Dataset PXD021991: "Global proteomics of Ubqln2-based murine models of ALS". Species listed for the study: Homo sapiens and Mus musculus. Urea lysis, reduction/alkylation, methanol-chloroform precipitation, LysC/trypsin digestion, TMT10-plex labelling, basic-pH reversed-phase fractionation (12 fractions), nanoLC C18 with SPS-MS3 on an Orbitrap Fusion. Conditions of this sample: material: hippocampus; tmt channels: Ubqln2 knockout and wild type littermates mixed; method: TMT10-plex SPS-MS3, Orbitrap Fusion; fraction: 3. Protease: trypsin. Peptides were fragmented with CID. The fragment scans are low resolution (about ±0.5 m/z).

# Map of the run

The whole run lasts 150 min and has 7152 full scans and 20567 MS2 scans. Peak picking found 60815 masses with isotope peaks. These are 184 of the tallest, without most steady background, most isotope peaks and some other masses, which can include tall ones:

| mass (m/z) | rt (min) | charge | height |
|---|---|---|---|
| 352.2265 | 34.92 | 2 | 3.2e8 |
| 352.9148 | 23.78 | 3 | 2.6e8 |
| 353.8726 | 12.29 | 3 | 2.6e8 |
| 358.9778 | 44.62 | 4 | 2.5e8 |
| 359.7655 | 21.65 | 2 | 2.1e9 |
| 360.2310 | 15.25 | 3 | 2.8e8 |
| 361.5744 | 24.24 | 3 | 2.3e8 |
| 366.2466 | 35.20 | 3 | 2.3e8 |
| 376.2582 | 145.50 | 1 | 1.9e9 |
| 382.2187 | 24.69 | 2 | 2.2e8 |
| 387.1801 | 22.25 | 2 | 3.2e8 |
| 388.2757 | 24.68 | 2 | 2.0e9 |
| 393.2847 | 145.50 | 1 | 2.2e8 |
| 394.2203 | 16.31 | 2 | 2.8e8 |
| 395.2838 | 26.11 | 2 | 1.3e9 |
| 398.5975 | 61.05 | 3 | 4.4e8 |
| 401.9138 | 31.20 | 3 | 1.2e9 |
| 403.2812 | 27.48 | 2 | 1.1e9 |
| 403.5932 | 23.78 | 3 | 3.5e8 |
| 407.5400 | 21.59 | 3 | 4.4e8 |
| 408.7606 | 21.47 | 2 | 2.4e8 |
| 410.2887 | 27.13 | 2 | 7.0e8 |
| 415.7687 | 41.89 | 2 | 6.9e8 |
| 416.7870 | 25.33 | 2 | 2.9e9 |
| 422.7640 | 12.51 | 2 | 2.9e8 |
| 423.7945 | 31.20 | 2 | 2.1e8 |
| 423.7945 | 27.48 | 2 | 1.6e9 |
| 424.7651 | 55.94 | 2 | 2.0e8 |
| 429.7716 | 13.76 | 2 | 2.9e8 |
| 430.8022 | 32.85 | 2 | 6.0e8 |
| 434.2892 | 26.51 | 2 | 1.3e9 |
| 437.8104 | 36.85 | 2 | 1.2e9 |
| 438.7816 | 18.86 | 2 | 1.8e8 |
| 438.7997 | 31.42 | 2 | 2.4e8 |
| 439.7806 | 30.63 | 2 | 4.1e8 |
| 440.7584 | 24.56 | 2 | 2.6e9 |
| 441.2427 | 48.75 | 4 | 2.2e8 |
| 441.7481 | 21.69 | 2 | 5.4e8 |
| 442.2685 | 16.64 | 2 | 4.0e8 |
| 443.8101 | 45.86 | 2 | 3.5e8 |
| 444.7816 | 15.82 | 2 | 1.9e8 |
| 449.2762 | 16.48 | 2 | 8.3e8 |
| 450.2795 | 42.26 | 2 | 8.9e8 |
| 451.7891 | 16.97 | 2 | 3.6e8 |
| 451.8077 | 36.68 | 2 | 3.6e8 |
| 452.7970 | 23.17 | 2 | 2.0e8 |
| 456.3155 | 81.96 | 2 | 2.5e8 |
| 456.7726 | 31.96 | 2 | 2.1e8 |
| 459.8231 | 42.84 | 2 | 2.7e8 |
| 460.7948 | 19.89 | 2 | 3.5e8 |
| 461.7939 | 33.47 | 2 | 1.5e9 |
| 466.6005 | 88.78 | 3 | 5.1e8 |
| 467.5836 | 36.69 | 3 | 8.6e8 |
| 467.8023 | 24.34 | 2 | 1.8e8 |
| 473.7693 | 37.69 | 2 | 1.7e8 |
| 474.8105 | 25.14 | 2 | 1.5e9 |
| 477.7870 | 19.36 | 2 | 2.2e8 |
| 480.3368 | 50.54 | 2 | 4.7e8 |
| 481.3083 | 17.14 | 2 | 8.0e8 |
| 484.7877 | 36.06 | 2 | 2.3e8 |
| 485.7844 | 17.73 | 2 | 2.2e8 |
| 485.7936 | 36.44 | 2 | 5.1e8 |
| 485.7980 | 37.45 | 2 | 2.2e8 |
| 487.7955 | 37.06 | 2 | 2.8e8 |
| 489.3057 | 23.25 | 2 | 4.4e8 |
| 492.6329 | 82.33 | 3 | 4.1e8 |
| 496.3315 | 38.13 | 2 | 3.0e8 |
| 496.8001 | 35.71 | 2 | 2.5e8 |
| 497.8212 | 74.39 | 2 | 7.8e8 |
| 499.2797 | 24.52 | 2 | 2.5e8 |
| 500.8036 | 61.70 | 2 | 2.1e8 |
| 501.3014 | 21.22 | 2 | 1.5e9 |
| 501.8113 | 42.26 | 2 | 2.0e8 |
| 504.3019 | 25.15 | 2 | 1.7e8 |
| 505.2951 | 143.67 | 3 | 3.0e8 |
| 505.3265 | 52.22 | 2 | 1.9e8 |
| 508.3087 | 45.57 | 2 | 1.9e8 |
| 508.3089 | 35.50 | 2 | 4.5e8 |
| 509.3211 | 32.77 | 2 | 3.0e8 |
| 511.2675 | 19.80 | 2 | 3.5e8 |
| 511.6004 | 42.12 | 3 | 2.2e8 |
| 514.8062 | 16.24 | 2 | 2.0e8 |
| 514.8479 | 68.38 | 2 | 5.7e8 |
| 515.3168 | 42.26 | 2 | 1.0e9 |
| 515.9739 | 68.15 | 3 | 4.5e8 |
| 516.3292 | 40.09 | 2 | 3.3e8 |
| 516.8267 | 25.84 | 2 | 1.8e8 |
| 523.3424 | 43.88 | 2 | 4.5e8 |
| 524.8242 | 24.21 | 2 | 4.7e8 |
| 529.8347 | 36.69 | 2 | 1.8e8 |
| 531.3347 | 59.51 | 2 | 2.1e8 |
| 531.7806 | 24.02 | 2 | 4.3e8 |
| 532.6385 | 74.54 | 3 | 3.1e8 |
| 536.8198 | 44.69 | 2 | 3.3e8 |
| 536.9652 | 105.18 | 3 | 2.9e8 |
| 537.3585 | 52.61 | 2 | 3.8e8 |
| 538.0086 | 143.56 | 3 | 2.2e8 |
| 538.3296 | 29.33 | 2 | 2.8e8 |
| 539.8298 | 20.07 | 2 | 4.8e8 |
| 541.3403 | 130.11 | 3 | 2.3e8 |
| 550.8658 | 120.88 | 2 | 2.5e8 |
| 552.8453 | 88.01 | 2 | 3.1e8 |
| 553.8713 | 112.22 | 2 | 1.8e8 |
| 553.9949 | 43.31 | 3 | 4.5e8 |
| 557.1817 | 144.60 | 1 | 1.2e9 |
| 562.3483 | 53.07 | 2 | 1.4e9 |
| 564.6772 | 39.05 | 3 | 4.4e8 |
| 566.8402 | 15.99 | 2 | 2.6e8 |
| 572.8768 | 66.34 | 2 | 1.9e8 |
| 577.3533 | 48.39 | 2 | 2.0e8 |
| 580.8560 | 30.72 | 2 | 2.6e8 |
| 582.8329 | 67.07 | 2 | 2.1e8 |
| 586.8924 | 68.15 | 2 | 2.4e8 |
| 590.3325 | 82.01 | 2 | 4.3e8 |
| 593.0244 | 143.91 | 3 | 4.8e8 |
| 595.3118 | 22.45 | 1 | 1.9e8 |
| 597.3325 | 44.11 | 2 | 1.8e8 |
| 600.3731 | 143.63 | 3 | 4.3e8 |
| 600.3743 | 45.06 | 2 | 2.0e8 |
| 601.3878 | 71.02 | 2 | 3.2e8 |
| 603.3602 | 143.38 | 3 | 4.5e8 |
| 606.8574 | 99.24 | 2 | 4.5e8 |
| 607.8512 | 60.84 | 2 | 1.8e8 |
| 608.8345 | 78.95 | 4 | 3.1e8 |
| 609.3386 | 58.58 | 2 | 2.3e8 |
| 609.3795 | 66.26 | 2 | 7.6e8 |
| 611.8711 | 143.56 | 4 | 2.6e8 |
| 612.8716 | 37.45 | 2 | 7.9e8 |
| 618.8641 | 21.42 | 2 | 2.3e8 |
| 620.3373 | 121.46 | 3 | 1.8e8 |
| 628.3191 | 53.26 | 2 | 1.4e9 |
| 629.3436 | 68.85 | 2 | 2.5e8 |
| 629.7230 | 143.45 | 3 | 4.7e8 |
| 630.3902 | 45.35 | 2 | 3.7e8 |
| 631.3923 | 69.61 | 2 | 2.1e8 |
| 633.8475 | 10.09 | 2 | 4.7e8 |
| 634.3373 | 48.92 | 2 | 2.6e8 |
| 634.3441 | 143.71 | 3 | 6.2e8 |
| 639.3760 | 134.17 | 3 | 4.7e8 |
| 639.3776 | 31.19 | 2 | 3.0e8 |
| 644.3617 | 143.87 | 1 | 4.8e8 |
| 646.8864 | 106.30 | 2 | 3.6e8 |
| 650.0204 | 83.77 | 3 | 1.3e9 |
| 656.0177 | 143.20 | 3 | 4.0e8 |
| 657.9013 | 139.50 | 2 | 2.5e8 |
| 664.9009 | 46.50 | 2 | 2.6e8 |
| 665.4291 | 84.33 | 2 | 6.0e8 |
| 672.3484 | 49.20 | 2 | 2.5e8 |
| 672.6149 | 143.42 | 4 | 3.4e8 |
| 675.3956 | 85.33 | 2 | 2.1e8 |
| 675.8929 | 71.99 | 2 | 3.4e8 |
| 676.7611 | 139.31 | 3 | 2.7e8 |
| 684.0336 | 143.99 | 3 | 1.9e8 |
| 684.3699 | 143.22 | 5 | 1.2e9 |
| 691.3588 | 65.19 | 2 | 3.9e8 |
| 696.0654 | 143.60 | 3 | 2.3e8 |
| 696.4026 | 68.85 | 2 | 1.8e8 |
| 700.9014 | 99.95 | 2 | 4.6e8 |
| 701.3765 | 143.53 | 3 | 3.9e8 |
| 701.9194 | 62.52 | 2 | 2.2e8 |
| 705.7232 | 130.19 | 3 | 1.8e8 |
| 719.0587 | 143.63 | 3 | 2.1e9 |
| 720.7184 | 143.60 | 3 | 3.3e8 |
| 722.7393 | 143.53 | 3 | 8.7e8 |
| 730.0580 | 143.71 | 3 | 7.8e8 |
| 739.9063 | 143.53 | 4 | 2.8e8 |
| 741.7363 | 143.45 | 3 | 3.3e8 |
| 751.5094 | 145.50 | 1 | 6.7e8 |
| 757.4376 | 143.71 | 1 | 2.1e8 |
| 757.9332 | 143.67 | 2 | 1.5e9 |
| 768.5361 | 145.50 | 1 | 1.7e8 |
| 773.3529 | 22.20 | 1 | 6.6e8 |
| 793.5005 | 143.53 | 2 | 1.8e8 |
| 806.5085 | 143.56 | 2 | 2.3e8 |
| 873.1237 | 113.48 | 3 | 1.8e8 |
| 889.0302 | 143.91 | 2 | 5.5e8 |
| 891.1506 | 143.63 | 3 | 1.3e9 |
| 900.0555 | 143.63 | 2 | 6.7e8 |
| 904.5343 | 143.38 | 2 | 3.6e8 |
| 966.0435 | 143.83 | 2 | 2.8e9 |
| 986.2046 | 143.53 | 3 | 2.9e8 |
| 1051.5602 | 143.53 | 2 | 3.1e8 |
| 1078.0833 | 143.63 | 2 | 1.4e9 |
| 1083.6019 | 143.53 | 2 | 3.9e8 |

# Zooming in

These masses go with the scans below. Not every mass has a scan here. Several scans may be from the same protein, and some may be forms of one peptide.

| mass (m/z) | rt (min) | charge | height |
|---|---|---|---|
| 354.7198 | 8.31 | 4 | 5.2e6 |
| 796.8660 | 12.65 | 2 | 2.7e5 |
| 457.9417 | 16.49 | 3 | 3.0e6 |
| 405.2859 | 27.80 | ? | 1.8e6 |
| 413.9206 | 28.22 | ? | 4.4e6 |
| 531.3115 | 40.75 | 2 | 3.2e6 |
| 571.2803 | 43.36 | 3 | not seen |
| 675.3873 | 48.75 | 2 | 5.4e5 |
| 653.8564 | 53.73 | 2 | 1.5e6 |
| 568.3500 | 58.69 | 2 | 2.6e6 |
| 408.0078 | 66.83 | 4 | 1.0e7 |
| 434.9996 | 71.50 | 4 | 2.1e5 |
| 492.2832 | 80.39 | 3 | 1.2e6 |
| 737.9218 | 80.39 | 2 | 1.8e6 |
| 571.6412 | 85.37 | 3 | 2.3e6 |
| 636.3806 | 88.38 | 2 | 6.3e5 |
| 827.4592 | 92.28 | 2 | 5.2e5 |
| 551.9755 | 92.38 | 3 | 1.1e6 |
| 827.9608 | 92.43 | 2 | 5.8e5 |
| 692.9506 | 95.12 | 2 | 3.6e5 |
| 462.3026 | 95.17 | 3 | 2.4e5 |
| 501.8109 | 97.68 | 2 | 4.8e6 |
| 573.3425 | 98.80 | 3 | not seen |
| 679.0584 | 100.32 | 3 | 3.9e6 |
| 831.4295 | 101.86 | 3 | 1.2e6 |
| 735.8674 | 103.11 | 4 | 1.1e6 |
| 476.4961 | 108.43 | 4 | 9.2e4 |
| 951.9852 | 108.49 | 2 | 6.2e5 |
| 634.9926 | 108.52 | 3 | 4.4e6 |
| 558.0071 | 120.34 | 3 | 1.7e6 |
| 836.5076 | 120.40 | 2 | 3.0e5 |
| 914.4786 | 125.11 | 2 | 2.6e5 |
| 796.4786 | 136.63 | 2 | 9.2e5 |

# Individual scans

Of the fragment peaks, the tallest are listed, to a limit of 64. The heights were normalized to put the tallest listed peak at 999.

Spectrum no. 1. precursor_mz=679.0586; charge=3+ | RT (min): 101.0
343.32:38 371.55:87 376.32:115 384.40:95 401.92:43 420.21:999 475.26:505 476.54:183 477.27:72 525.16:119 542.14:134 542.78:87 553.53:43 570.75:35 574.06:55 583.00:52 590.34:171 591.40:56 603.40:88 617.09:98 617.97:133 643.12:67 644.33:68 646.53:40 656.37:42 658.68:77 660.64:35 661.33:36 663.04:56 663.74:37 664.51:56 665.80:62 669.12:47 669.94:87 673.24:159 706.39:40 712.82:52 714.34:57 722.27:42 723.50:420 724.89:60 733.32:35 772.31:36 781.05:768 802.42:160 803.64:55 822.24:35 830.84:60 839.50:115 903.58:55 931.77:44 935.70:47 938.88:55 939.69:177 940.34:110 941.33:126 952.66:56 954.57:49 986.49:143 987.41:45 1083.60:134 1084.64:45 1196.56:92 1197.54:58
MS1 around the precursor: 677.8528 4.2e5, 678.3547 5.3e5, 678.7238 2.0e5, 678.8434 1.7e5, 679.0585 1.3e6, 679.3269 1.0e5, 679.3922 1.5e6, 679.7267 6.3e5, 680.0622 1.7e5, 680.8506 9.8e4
Ranked matches:
1) (+229.16)-ALRPGDLPPSPDDVK(+229.16) (99%)
Marked peaks: 376.32 [y1] | 420.21 [b6 2+] | 475.26 [y2] | 525.16 [b8 2+] | 542.14 [y8 2+] | 574.06 [b9 2+] | 590.34 [y3] | 591.40 [y3 isotope] | 656.37 [y10 2+] | 665.80 [b11 2+] | 673.24 [prec-H2O 3+] | 706.39 [b5-H2O] | 723.50 [b12 2+] | 733.32 [y12 2+] | 781.05 [b13 2+] | 802.42 [y5] | 839.50 [b6] | 952.66 [b7] | 986.49 [y7] | 987.41 [y7 isotope] | 1083.60 [y8] | 1084.64 [y8 isotope] | 1196.56 [y9] | 1197.54 [y9 isotope]

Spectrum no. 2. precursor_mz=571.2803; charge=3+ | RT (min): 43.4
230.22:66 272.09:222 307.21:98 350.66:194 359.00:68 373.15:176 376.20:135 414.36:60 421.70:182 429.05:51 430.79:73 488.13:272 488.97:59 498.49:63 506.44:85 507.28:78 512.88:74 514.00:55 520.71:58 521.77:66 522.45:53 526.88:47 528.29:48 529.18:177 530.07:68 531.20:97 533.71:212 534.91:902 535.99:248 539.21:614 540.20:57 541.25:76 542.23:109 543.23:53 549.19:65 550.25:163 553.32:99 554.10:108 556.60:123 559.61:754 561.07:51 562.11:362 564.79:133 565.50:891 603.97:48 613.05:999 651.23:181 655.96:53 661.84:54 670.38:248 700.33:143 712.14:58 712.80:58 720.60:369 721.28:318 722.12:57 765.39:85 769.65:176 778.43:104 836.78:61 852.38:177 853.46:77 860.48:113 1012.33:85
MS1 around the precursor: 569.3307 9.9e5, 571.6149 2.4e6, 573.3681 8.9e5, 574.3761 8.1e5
Ranked matches:
1) (+229.16)-LAQASC(+57.02)SNYDTPR (99%)
Marked peaks: 272.09 [y2] | 307.21 [b4 2+] | 350.66 [b5 2+] | 373.15 [y3] | 414.36 [b2] | 421.70 [b6-H2O 2+] | 430.79 [b6 2+] | 488.13 [y4] | 488.97 [y4 isotope] | 531.20 [b8 2+] | 541.25 [y9-H2O 2+] | 542.23 [b3] | 543.23 [b3 isotope] | 550.25 [y9 2+] | 565.50 [prec-H2O 3+] | 613.05 [b9 2+] | 651.23 [y5] | 670.38 [b10 2+] | 700.33 [b5] | 720.60 [b11 2+] | 765.39 [y6] | 769.65 [b12 2+] | 852.38 [y7] | 853.46 [y7 isotope] | 860.48 [b6] | 1012.33 [y8]

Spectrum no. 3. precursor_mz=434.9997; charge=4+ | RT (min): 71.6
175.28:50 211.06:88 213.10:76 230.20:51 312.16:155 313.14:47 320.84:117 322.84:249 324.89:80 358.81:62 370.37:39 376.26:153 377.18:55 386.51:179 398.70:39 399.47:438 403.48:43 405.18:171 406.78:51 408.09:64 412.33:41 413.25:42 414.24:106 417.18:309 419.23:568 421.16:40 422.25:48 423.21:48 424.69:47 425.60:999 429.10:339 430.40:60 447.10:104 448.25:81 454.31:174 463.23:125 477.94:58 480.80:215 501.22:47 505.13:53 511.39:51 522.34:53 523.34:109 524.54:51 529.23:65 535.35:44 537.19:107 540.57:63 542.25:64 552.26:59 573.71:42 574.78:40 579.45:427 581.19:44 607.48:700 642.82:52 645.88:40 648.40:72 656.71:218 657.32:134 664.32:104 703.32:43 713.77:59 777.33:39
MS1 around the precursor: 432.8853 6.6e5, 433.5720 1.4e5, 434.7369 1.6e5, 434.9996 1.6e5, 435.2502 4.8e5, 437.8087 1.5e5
Ranked matches:
1) (+229.16)-ALSYLHNQGVIHR (99%)
Marked peaks: 312.16 [y2] | 320.84 [y8 3+] | 412.33 [y7 2+] | 414.24 [b2] | 480.80 [y8 2+] | 501.22 [b3] | 537.19 [y9 2+] | 581.19 [y5] | 607.48 [b9 2+] | 656.71 [b10 2+] | 664.32 [b4] | 777.33 [b5]

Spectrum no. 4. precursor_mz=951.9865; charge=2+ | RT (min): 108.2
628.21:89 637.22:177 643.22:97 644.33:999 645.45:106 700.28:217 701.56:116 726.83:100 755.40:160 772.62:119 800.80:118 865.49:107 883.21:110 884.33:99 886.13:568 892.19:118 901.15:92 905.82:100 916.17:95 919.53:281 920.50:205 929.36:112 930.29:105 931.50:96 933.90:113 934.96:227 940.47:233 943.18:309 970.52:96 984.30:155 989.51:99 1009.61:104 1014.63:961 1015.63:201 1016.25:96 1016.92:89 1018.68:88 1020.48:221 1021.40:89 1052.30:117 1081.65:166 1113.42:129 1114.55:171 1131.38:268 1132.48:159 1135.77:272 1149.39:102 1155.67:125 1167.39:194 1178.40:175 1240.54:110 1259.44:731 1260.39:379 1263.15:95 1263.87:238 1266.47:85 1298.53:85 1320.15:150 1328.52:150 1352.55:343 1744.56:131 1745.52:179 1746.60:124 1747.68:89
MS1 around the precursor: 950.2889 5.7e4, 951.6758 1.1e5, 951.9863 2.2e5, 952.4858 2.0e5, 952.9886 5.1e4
Ranked matches:
1) (+229.16)-SC(+57.02)C(+57.02)VFTFQPNGK(+229.16) (99%)
Marked peaks: 637.22 [b3] | 644.33 [y4] | 645.45 [y4 isotope] | 755.40 [y5-NH3] | 772.62 [y5] | 883.21 [b5] | 919.53 [y6] | 920.50 [y6 isotope] | 943.18 [prec-H2O 2+] | 984.30 [b6] | 1020.48 [y7] | 1021.40 [y7 isotope] | 1113.42 [b7-H2O] | 1131.38 [b7] | 1132.48 [b7 isotope] | 1167.39 [y8] | 1259.44 [b8] | 1260.39 [b8 isotope] | 1266.47 [y9]

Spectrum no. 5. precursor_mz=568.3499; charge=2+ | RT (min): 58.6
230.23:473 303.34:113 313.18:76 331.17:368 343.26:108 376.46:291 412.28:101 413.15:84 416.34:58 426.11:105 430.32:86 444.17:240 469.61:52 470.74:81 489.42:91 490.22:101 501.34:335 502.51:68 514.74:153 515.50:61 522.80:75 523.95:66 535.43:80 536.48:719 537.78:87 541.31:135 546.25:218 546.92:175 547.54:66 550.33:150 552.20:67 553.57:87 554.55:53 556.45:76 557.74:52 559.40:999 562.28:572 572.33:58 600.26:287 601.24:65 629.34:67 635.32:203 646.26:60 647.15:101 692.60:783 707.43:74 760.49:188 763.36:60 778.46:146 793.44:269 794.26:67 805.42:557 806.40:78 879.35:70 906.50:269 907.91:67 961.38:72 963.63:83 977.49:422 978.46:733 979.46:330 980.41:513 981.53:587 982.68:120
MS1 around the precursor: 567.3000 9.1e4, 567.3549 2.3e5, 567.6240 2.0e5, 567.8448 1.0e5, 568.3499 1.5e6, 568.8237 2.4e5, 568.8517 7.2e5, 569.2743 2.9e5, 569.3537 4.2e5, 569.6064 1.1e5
Ranked matches: unknown

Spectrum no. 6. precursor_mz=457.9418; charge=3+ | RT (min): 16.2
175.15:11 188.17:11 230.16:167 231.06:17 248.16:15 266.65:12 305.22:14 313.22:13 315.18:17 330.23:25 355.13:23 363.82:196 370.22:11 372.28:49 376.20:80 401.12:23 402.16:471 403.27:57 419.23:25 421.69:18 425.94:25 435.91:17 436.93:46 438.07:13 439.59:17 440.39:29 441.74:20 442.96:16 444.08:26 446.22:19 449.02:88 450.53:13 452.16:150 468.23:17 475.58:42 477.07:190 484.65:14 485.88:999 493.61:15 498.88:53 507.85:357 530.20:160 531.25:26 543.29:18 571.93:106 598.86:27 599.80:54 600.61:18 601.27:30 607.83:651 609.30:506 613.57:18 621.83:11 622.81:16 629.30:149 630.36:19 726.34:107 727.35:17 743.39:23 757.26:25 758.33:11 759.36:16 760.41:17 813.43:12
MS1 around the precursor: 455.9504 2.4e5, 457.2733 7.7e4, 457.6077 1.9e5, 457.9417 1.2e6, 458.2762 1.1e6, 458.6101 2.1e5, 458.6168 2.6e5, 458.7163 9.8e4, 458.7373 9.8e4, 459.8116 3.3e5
Ranked matches:
1) (+229.16)-GDQVPNRK(+229.16) (99%)
Marked peaks: 363.82 [b5 2+] | 372.28 [y4 2+] | 376.20 [y1] | 402.16 [b2] | 403.27 [b2 isotope] | 452.16 [prec-H2O 3+] | 485.88 [y6 2+] | 498.88 [b7 2+] | 530.20 [b3] | 531.25 [b3 isotope] | 629.30 [b4] | 630.36 [b4 isotope] | 726.34 [b5] | 727.35 [b5 isotope] | 743.39 [y4]

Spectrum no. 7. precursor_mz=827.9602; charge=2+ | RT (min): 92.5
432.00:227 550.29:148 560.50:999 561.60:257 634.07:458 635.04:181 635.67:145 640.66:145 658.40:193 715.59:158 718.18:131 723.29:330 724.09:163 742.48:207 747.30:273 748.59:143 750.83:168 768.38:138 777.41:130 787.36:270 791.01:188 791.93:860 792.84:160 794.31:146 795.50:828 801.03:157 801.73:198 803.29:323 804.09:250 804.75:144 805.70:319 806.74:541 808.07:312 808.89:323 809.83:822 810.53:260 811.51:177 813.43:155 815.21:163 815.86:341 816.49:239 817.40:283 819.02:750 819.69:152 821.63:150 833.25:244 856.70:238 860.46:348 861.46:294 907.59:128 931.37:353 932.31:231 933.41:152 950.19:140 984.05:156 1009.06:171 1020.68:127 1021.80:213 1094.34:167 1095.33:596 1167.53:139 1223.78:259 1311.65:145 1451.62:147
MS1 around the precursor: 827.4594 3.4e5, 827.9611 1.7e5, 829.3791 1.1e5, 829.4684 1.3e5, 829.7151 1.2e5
Ranked matches:
1) (+229.16)-SDSDLIAYPSK(+229.16) as its M+1 isotope (99%)
Marked peaks: 432.00 [b2] | 560.50 [y3] | 561.60 [y3 isotope] | 634.07 [b4] | 635.04 [b4 isotope] | 723.29 [y4] | 724.09 [y4 isotope] | 747.30 [b5] | 777.41 [y5-NH3] | 794.31 [y5] | 860.46 [b6] | 907.59 [y6] | 931.37 [b7] | 932.31 [b7 isotope] | 1020.68 [y7] | 1094.34 [b8]

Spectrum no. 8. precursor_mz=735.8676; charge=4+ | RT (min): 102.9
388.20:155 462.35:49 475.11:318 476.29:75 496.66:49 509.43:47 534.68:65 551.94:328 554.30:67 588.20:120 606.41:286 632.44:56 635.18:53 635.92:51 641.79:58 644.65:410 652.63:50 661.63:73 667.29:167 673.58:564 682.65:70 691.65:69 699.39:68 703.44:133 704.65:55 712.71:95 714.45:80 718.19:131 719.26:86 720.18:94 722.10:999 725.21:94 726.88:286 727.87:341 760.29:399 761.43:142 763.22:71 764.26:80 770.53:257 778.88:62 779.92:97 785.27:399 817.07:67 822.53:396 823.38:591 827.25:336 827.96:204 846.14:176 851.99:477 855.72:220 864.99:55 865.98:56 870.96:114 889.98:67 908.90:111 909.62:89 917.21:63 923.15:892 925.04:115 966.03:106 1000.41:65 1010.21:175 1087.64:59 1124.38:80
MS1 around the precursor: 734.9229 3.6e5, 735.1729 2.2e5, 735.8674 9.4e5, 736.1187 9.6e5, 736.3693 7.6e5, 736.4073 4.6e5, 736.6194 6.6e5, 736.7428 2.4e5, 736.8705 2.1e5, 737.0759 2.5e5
Ranked matches:
1) (+229.16)-N(+0.98)GLHRPVSTDFAQYNSYGDISGGVR (90%)
Marked peaks: 388.20 [y4] | 462.35 [y9 2+] | 475.11 [y5] | 476.29 [y5 isotope] | 551.94 [b13 3+] | 588.20 [y6] | 606.41 [b14 3+] | 644.65 [y12 2+ or b15 3+] | 673.58 [b16 3+] | 703.44 [y7] | 727.87 [b11 2+ or b17 3+] | 760.29 [y8] | 761.43 [y8 isotope] | 763.22 [b12 2+] | 785.27 [b19 3+] | 827.25 [b13 2+] | 851.99 [b21 3+] | 870.96 [b22 3+] | 908.90 [b14 2+] | 923.15 [y9 or b24 3+] | 966.03 [b15 2+] | 1010.21 [y10] | 1124.38 [y11]

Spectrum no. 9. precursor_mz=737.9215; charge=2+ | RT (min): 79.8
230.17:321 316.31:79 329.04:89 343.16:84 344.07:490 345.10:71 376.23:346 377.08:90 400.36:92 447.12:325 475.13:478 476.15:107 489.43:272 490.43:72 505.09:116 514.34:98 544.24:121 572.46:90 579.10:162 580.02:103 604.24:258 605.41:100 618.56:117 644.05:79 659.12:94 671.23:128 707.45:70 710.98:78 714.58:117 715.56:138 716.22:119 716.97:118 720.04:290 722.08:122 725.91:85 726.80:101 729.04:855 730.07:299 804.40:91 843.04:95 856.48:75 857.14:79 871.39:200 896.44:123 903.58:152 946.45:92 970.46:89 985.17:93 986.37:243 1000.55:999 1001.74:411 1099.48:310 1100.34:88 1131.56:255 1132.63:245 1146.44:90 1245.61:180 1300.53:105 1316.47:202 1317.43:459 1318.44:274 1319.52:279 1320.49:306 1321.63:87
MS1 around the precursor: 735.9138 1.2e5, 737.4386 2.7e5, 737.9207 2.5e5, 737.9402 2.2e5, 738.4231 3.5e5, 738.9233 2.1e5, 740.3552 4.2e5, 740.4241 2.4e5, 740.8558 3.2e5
Ranked matches:
1) (+229.16)-NMPVAEVEK(+229.16) (99%)
Marked peaks: 316.31 [a1] | 344.07 [b1] | 376.23 [y1] | 377.08 [y1 isotope] | 447.12 [a2] | 475.13 [b2] | 476.15 [b2 isotope] | 544.24 [a3] | 604.24 [y3] | 605.41 [y3 isotope] | 671.23 [b4] | 729.04 [prec-H2O 2+] | 804.40 [y5] | 871.39 [b6] | 903.58 [y6] | 970.46 [b7] | 1000.55 [y7] | 1001.74 [y7 isotope] | 1099.48 [b8] | 1100.34 [b8 isotope] | 1131.56 [y8]

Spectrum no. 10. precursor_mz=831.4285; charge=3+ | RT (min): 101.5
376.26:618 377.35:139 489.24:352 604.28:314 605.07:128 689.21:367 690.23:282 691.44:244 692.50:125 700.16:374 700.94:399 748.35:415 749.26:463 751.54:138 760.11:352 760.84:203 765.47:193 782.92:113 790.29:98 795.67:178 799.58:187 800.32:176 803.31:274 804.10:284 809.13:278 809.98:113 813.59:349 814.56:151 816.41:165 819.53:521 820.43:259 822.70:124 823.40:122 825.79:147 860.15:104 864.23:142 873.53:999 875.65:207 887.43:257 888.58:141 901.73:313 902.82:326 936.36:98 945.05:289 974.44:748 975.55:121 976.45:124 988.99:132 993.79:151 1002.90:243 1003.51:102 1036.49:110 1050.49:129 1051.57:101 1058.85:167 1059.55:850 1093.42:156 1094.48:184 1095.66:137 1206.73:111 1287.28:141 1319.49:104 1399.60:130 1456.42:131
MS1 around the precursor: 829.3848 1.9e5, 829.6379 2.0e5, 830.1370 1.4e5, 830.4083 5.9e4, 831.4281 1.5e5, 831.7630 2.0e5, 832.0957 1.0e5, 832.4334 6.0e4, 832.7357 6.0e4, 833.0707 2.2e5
Ranked matches:
1) (+229.16)-SSLGDPTSPSQLGC(+57.02)GAGSDLK(+229.16) (99%)
Marked peaks: 376.26 [y1] | 377.35 [y1 isotope] | 489.24 [y2 or a3] | 604.28 [y3] | 689.21 [b5] | 700.16 [b12 2+] | 748.35 [y5] | 760.11 [y13 2+] | 803.31 [y14 2+] | 809.13 [b14 2+] | 819.53 [y6] | 820.43 [y6 isotope] | 887.43 [b7] | 888.58 [b7 isotope] | 901.73 [b17 2+] | 902.82 [y16 2+] | 945.05 [b18 2+] | 974.44 [b8] | 975.55 [b8 isotope] | 1002.90 [b19 2+] | 1036.49 [y8] | 1058.85 [b20 2+] | 1093.42 [y9] | 1206.73 [y10] | 1399.60 [b12]

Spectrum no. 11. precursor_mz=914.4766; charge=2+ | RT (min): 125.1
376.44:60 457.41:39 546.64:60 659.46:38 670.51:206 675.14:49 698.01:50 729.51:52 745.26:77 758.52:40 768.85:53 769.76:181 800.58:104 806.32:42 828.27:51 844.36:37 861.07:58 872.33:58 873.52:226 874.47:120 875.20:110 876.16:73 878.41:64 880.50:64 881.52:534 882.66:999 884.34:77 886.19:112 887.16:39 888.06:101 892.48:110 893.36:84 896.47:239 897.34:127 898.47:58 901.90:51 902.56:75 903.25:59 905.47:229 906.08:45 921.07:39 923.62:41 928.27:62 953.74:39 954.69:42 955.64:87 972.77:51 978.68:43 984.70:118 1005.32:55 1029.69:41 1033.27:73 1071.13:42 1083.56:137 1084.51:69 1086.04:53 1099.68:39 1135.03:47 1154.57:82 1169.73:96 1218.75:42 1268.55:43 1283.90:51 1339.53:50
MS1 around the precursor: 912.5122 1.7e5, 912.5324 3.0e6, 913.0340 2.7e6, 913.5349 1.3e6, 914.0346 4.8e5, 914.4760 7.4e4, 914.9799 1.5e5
Ranked matches:
1) (+229.16)-EIQEAIAVANATTMH (99%)
Marked peaks: 745.26 [y7] | 800.58 [b5] | 844.36 [y8] | 896.47 [b6-NH3] | 905.47 [prec-H2O 2+] | 984.70 [b7] | 1083.56 [b8] | 1084.51 [b8 isotope] | 1154.57 [b9] | 1268.55 [b10]

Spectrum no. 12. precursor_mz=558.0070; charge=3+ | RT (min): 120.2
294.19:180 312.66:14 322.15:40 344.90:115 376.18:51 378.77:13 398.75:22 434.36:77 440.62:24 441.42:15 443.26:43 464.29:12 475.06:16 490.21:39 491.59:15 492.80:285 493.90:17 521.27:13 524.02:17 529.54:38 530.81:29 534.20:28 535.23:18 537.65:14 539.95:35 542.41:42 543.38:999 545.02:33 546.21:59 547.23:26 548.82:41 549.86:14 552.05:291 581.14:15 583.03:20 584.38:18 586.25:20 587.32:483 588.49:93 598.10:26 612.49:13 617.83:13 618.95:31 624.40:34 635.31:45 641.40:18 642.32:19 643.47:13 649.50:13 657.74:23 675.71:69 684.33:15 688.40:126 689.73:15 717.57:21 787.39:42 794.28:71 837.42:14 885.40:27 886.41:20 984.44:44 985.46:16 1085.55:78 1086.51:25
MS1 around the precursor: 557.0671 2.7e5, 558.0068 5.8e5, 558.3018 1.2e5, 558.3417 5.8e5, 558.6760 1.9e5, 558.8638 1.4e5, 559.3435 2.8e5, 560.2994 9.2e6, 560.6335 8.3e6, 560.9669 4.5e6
Ranked matches:
1) (+229.16)-LEGLATAVTPNK(+229.16) (99%)
Marked peaks: 294.19 [y3 2+] | 344.90 [y4 2+] | 376.18 [y1] | 398.75 [b6-H2O 2+] | 443.26 [b7 2+] | 490.21 [y2] | 492.80 [b8 2+] | 534.20 [b9-H2O 2+] | 543.38 [b9 2+] | 552.05 [prec-H2O 3+] | 587.32 [y3] | 588.49 [y3 isotope] | 624.40 [b4-H2O] | 688.40 [y4] | 787.39 [y5] | 885.40 [b7] | 984.44 [b8] | 985.46 [b8 isotope] | 1085.55 [b9] | 1086.51 [b9 isotope]

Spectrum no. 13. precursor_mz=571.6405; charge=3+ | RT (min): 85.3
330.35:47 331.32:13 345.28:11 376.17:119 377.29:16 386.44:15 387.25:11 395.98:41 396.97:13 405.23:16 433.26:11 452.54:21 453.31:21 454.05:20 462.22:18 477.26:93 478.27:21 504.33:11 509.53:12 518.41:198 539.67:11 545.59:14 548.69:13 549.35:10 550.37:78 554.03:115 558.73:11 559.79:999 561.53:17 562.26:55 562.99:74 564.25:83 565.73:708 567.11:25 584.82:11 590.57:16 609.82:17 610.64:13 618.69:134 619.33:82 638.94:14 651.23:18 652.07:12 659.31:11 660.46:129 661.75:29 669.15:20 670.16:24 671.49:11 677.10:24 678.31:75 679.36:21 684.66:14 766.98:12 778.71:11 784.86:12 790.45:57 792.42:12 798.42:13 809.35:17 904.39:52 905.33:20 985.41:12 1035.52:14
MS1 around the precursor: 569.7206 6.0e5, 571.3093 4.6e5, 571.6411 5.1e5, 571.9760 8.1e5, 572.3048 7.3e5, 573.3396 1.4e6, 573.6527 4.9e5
Ranked matches:
1) (+229.16)-SLC(+57.02)SLNMNSTK(+229.16) (99%)
Marked peaks: 376.17 [y1] | 377.29 [y1 isotope] | 477.26 [y2] | 478.27 [y2 isotope] | 518.41 [b7 2+] | 564.25 [y3] | 565.73 [prec-H2O 3+] | 618.69 [b9 2+] | 660.46 [b10-H2O 2+ or y4-H2O] | 678.31 [y4] | 679.36 [y4 isotope] | 790.45 [b5] | 904.39 [b6] | 905.33 [b6 isotope]

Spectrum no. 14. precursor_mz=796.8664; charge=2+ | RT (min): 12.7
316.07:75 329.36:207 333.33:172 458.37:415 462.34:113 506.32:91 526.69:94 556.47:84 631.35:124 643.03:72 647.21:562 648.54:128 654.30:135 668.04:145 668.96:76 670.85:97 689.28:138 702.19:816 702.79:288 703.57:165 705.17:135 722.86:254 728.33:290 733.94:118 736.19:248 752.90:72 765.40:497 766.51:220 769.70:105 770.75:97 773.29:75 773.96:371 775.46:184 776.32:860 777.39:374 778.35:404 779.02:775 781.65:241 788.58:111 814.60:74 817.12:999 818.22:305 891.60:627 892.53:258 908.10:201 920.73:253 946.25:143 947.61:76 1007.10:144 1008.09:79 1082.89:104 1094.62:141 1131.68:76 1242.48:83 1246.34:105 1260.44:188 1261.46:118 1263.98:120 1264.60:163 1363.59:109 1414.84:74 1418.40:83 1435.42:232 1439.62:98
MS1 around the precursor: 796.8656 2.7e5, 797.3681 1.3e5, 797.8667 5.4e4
Ranked matches:
1) (+229.16)-VEEDDEGQETGR (99%)
Marked peaks: 316.07 [y3-NH3] | 329.36 [b1] | 333.33 [y3] | 458.37 [b2] | 462.34 [y4] | 647.21 [y6] | 702.19 [b4] | 776.32 [y7] | 777.39 [y7 isotope] | 817.12 [b5] | 818.22 [b5 isotope] | 891.60 [y8] | 892.53 [y8 isotope] | 946.25 [b6] | 1131.68 [b8] | 1242.48 [b9-H2O] | 1260.44 [b9] | 1261.46 [b9 isotope] | 1264.60 [y11] | 1418.40 [b11]

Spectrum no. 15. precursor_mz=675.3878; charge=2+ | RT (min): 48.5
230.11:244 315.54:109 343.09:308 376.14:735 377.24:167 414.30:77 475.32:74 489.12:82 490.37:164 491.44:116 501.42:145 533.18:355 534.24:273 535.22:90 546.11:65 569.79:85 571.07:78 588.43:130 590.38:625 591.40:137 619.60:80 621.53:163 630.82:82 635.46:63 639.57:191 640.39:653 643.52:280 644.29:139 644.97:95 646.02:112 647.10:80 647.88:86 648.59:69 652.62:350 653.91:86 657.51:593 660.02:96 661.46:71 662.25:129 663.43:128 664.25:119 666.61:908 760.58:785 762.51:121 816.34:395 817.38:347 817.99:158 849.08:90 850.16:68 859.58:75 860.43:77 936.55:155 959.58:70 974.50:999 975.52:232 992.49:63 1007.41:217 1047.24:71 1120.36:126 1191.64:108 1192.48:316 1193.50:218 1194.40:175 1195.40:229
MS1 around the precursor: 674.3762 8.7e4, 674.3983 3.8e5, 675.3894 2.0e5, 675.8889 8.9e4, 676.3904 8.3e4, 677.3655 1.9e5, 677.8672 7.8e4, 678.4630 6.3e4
Ranked matches:
1) (+229.16)-LASSGDVDK(+229.16) (99%)
Marked peaks: 343.09 [b1] | 376.14 [y1] | 377.24 [y1 isotope] | 414.30 [b2] | 501.42 [b3] | 588.43 [b4] | 590.38 [y3] | 591.40 [y3 isotope] | 666.61 [prec-H2O 2+] | 760.58 [b6] | 762.51 [y5] | 859.58 [b7] | 936.55 [y7] | 974.50 [b8] | 975.52 [b8 isotope] | 1007.41 [y8]

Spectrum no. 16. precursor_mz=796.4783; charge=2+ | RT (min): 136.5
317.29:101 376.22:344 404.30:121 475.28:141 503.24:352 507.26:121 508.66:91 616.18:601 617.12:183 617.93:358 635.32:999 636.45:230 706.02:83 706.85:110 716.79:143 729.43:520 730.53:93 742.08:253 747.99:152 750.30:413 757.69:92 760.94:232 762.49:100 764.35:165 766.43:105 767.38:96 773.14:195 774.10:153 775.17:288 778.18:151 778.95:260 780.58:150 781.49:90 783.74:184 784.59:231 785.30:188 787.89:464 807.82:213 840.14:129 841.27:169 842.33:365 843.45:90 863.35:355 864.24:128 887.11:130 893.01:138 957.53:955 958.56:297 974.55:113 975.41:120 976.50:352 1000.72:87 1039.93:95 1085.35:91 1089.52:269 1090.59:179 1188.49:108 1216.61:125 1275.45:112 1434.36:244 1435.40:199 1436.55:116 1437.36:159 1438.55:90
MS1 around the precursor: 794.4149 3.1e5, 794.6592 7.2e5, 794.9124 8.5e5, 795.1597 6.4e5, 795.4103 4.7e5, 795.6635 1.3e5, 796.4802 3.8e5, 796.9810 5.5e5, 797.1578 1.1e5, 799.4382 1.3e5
Ranked matches:
1) (+229.16)-SSVLLLDQMK(+229.16) (99%)
Marked peaks: 317.29 [b1] | 376.22 [y1 or a2] | 404.30 [b2] | 475.28 [a3] | 503.24 [b3] | 507.26 [y2] | 616.18 [b4] | 617.12 [b4 isotope] | 635.32 [y3] | 636.45 [y3 isotope] | 729.43 [b5] | 730.53 [b5 isotope] | 750.30 [y4] | 787.89 [prec-H2O 2+] | 863.35 [y5] | 864.24 [y5 isotope] | 957.53 [b7] | 958.56 [b7 isotope] | 976.50 [y6] | 1089.52 [y7] | 1090.59 [y7 isotope] | 1216.61 [b9]

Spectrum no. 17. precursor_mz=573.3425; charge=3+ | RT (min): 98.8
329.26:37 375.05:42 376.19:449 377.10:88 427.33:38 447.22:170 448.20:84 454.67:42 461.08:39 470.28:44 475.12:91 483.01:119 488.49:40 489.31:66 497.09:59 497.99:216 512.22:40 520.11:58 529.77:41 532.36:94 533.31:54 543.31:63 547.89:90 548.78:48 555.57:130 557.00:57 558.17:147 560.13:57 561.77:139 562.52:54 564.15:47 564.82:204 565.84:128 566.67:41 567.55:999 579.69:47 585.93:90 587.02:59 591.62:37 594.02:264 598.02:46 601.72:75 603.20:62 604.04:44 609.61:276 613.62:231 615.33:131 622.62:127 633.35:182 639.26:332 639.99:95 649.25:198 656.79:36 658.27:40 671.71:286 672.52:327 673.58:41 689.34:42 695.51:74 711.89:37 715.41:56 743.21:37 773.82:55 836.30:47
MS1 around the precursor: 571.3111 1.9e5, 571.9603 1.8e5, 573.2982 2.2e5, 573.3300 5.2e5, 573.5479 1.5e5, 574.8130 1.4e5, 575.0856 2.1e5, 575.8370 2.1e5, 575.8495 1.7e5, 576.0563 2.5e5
Ranked matches:
1) (+229.16)-AAEEITLQTGVK(+229.16) (95%)
Marked peaks: 376.19 [y1] | 377.10 [y1 isotope] | 475.12 [y2] | 532.36 [y3] | 567.55 [prec-H2O 3+] | 594.02 [b9 2+] | 609.61 [y9 2+] | 615.33 [y4-H2O] | 622.62 [b10 2+] | 633.35 [y4] | 671.71 [b11 2+]

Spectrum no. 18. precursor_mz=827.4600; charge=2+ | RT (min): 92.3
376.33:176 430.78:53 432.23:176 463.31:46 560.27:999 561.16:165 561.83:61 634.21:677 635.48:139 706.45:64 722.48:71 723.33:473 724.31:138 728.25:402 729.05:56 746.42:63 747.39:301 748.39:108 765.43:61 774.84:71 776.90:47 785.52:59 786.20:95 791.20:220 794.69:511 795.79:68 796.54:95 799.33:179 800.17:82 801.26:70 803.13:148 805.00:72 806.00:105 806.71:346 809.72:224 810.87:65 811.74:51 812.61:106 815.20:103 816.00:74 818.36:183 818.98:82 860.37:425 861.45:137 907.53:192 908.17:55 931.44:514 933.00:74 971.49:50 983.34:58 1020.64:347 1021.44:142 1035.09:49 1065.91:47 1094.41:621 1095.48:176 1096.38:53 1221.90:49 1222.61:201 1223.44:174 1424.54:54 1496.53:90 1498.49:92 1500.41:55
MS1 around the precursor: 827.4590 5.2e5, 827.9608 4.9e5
Ranked matches:
1) (+229.16)-SDSDLIAYPSK(+229.16) (99%)
Marked peaks: 376.33 [y1] | 432.23 [b2] | 463.31 [y2] | 560.27 [y3] | 561.16 [y3 isotope] | 634.21 [b4] | 706.45 [y4-NH3] | 723.33 [y4] | 724.31 [y4 isotope] | 747.39 [b5] | 748.39 [b5 isotope] | 818.36 [prec-H2O 2+] | 860.37 [b6] | 861.45 [b6 isotope] | 907.53 [y6] | 931.44 [b7] | 1020.64 [y7] | 1021.44 [y7 isotope] | 1094.41 [b8] | 1095.48 [b8 isotope] | 1222.61 [y9] | 1223.44 [y9 isotope]

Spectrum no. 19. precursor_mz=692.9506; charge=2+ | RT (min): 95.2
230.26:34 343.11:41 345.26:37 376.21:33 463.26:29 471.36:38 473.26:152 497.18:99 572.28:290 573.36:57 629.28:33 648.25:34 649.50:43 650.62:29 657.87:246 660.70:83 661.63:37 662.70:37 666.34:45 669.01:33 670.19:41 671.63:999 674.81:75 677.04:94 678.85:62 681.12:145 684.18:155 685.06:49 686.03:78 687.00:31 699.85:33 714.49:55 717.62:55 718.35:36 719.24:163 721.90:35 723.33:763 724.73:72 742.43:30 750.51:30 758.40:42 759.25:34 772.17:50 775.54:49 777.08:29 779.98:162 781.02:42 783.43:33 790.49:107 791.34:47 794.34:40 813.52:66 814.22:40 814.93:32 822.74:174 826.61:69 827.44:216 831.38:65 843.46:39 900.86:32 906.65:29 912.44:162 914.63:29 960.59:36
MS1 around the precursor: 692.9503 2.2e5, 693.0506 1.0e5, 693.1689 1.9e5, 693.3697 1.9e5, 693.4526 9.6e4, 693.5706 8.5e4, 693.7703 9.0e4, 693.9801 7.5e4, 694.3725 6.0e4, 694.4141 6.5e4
Ranked matches:
1) (+229.16)-LQATAVVPK(+229.16) (99%)
Marked peaks: 343.11 [b1] | 376.21 [y1] | 471.36 [b2] | 473.26 [y2] | 572.28 [y3] | 573.36 [y3 isotope] | 671.63 [y4] | 684.18 [prec-H2O 2+] | 714.49 [b5] | 742.43 [y5] | 813.52 [b6] | 843.46 [y6] | 912.44 [b7] | 914.63 [y7]

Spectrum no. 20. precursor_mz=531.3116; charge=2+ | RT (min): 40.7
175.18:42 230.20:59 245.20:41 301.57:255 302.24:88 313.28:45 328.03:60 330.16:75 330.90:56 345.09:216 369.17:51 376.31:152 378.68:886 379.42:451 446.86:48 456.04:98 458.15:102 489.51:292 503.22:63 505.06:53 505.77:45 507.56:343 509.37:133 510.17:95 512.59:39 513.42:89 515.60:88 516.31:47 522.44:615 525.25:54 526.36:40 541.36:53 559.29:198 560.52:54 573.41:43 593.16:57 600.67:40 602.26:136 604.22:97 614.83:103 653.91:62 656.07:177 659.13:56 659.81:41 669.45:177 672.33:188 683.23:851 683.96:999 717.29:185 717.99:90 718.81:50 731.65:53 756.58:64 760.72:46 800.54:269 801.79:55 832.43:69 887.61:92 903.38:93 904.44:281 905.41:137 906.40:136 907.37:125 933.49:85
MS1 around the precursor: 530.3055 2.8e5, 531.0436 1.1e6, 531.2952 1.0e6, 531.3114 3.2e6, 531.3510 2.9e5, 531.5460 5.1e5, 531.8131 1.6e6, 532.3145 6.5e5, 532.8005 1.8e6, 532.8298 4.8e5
Ranked matches:
1) (+229.16)-DLTLQSR (80%)
2) something unlisted (20%)
Marked peaks: 175.18 [y1] | 345.09 [b1] | 458.15 [b2] | 503.22 [y4] | 522.44 [prec-H2O 2+] | 541.36 [b3-H2O] | 559.29 [b3] | 604.22 [y5] | 672.33 [b4] | 717.29 [y6]

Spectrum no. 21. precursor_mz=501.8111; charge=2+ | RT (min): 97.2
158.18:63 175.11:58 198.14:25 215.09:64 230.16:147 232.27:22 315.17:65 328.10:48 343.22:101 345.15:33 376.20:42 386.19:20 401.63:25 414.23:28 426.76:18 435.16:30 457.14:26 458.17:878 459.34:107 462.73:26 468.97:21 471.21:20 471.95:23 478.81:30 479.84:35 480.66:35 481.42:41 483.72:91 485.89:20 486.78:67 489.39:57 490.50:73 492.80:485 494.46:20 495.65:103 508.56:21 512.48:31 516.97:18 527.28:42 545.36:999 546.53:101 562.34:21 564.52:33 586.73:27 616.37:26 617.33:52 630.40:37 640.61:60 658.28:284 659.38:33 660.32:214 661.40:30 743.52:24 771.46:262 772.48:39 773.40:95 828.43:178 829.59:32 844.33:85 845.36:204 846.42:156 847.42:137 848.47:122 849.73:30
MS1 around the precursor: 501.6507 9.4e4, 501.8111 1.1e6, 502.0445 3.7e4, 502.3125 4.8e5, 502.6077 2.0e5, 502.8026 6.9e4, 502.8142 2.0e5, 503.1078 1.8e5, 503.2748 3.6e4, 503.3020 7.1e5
Ranked matches:
1) (+229.16)-IDSLLGR (55%)
2) (+229.16)-LDSIIGR (35%)
3) (+229.16)-IDSILGR (5%)
Leucine and isoleucine cannot be told apart here.
Marked peaks, assuming the first: 175.11 [y1] | 215.09 [y2-NH3] | 230.16 [y4 2+] | 232.27 [y2] | 315.17 [a1] | 343.22 [b1] | 345.15 [y3] | 458.17 [y4 or b2] | 492.80 [prec-H2O 2+] | 545.36 [y5 or b3] | 658.28 [b4] | 659.38 [b4 isotope] | 660.32 [y6] | 661.40 [y6 isotope] | 771.46 [b5] | 772.48 [b5 isotope] | 828.43 [b6] | 829.59 [b6 isotope]

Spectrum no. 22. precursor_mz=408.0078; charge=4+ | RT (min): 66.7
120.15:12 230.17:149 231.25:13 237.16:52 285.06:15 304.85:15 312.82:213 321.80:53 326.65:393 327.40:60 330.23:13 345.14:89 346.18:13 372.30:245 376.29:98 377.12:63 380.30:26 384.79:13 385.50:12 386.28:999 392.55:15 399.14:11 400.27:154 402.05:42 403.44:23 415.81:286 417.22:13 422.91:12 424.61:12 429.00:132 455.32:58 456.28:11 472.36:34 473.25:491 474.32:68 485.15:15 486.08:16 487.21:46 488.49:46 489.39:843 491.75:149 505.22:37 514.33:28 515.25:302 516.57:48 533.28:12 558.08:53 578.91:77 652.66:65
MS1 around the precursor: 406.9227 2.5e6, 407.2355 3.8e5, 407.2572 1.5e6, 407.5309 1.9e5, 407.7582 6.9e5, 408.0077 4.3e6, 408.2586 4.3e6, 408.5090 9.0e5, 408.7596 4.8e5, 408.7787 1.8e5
Ranked matches:
1) (+229.16)-DGIHFK(+229.16)PK(+229.16) (99%)
Marked peaks: 237.16 [y2 2+] | 326.65 [b4 2+] | 345.14 [b1] | 372.30 [y5 3+] | 376.29 [y1] | 386.28 [b6 3+] | 400.27 [b5 2+] | 402.05 [b2] | 415.81 [y3 2+] | 429.00 [y7 3+] | 455.32 [y2-H2O] | 456.28 [y2-H2O isotope] | 473.25 [y2] | 474.32 [y2 isotope] | 487.21 [a3] | 489.39 [y4 2+] | 515.25 [b3] | 558.08 [y5 2+] | 578.91 [b6 2+]

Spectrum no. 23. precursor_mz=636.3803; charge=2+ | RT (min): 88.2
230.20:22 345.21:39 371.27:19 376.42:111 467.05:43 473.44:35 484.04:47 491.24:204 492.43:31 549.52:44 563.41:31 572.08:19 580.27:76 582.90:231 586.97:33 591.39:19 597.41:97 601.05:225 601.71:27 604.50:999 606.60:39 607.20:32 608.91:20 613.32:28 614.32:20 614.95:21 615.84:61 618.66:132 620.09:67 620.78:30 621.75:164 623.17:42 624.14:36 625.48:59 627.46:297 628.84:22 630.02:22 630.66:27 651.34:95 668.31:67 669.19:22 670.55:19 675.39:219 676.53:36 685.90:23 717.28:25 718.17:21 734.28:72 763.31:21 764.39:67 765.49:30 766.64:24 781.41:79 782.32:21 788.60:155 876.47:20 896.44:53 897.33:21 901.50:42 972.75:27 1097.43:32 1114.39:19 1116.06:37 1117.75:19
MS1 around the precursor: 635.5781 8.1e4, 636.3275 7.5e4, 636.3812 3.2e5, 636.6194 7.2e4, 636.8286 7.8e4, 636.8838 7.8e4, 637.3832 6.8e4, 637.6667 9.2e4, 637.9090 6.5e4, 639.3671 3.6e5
Ranked matches:
1) NGQALLALDK(+229.16) (99%)
Marked peaks: 376.42 [y1] | 491.24 [y2] | 492.43 [y2 isotope] | 580.27 [b6-NH3] | 597.41 [b6] | 604.50 [y3] | 627.46 [prec-H2O 2+] | 651.34 [b7-NH3] | 668.31 [b7] | 669.19 [b7 isotope] | 675.39 [y4] | 676.53 [y4 isotope] | 763.31 [b8-H2O] | 764.39 [b8-NH3] | 765.49 [b8-NH3 isotope] | 781.41 [b8] | 782.32 [b8 isotope] | 788.60 [y5] | 896.44 [b9] | 897.33 [b9 isotope] | 901.50 [y6]

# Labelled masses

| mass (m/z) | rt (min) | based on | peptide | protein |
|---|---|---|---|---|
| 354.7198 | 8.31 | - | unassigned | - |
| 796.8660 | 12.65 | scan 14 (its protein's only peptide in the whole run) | (+229.16)-VEEDDEGQETGR | Cul9 (rests on one peptide) |
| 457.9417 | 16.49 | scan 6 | (+229.16)-GDQVPNRK(+229.16) | Ccar1 |
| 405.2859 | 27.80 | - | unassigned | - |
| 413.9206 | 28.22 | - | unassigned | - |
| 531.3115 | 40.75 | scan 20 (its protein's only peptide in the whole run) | (+229.16)-DLTLQSR (uncertain) | Rbck1, if the peptide is right (rests on one peptide) |
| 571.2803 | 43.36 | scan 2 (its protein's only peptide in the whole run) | (+229.16)-LAQASC(+57.02)SNYDTPR | Shisa7 (rests on one peptide) |
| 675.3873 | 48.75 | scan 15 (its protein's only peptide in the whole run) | (+229.16)-LASSGDVDK(+229.16) | Scaf8 (rests on one peptide) |
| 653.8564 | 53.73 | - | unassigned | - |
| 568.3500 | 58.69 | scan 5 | unassigned | - |
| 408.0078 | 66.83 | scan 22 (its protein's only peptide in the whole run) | (+229.16)-DGIHFK(+229.16)PK(+229.16) | L1cam (rests on one peptide) |
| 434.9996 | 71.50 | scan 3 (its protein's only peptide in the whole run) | (+229.16)-ALSYLHNQGVIHR | Pak5 (rests on one peptide) |
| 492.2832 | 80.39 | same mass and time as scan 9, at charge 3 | (+229.16)-NMPVAEVEK(+229.16) | Mtr |
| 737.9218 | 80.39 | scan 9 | (+229.16)-NMPVAEVEK(+229.16) | Mtr |
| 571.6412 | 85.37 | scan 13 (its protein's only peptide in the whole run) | (+229.16)-SLC(+57.02)SLNMNSTK(+229.16) | Cmip (rests on one peptide) |
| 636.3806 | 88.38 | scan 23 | NGQALLALDK(+229.16) | Ablim1 |
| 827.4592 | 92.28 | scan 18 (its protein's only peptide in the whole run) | (+229.16)-SDSDLIAYPSK(+229.16) | Anks1b (rests on one peptide) |
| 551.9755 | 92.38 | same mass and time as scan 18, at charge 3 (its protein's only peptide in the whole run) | (+229.16)-SDSDLIAYPSK(+229.16) | Anks1b (rests on one peptide) |
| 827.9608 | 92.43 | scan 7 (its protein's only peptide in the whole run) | (+229.16)-SDSDLIAYPSK(+229.16) as its M+1 isotope | Anks1b (rests on one peptide) |
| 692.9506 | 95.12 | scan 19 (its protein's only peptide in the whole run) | (+229.16)-LQATAVVPK(+229.16) | Apbb1 (rests on one peptide) |
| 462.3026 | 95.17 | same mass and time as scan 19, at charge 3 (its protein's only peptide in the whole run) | (+229.16)-LQATAVVPK(+229.16) | Apbb1 (rests on one peptide) |
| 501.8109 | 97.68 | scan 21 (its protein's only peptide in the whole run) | (+229.16)-IDSLLGR (I or L uncertain) | Ppp1ca (or a close relative) (rests on one peptide) |
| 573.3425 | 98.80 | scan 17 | (+229.16)-AAEEITLQTGVK(+229.16) | Mtr |
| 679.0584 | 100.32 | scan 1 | (+229.16)-ALRPGDLPPSPDDVK(+229.16) | Trim3 |
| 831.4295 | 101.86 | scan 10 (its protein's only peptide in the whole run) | (+229.16)-SSLGDPTSPSQLGC(+57.02)GAGSDLK(+229.16) | Mindy2 (rests on one peptide) |
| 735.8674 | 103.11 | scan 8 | (+229.16)-N(+0.98)GLHRPVSTDFAQYNSYGDISGGVR | Ablim1 |
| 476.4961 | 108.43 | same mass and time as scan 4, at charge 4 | (+229.16)-SC(+57.02)C(+57.02)VFTFQPNGK(+229.16) | Trim3 |
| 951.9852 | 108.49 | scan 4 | (+229.16)-SC(+57.02)C(+57.02)VFTFQPNGK(+229.16) | Trim3 |
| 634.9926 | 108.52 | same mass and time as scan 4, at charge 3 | (+229.16)-SC(+57.02)C(+57.02)VFTFQPNGK(+229.16) | Trim3 |
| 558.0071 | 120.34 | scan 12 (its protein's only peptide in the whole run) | (+229.16)-LEGLATAVTPNK(+229.16) | Osbpl11 (rests on one peptide) |
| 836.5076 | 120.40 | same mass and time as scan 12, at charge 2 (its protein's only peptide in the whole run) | (+229.16)-LEGLATAVTPNK(+229.16) | Osbpl11 (rests on one peptide) |
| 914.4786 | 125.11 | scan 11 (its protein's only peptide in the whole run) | (+229.16)-EIQEAIAVANATTMH | Qrich1 (rests on one peptide) |
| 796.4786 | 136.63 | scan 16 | (+229.16)-SSVLLLDQMK(+229.16) | Gramd1b |

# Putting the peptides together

- Scans 1 and 4: 2 peptides of Tripartite motif-containing protein 3 (Trim3, Q9R1R2). These scans cover residues 418-432 and 596-607 of its 744 residues.
- Scans 8 and 23: 2 peptides of Actin-binding LIM protein 1 (Ablim1, Q8K4G5). These scans cover residues 235-244 and 745-769 of its 861 residues.
- Scans 9 and 17: 2 peptides of Methionine synthase (Mtr, A6H5Y3). These scans cover residues 115-126 and 1234-1242 of its 1253 residues.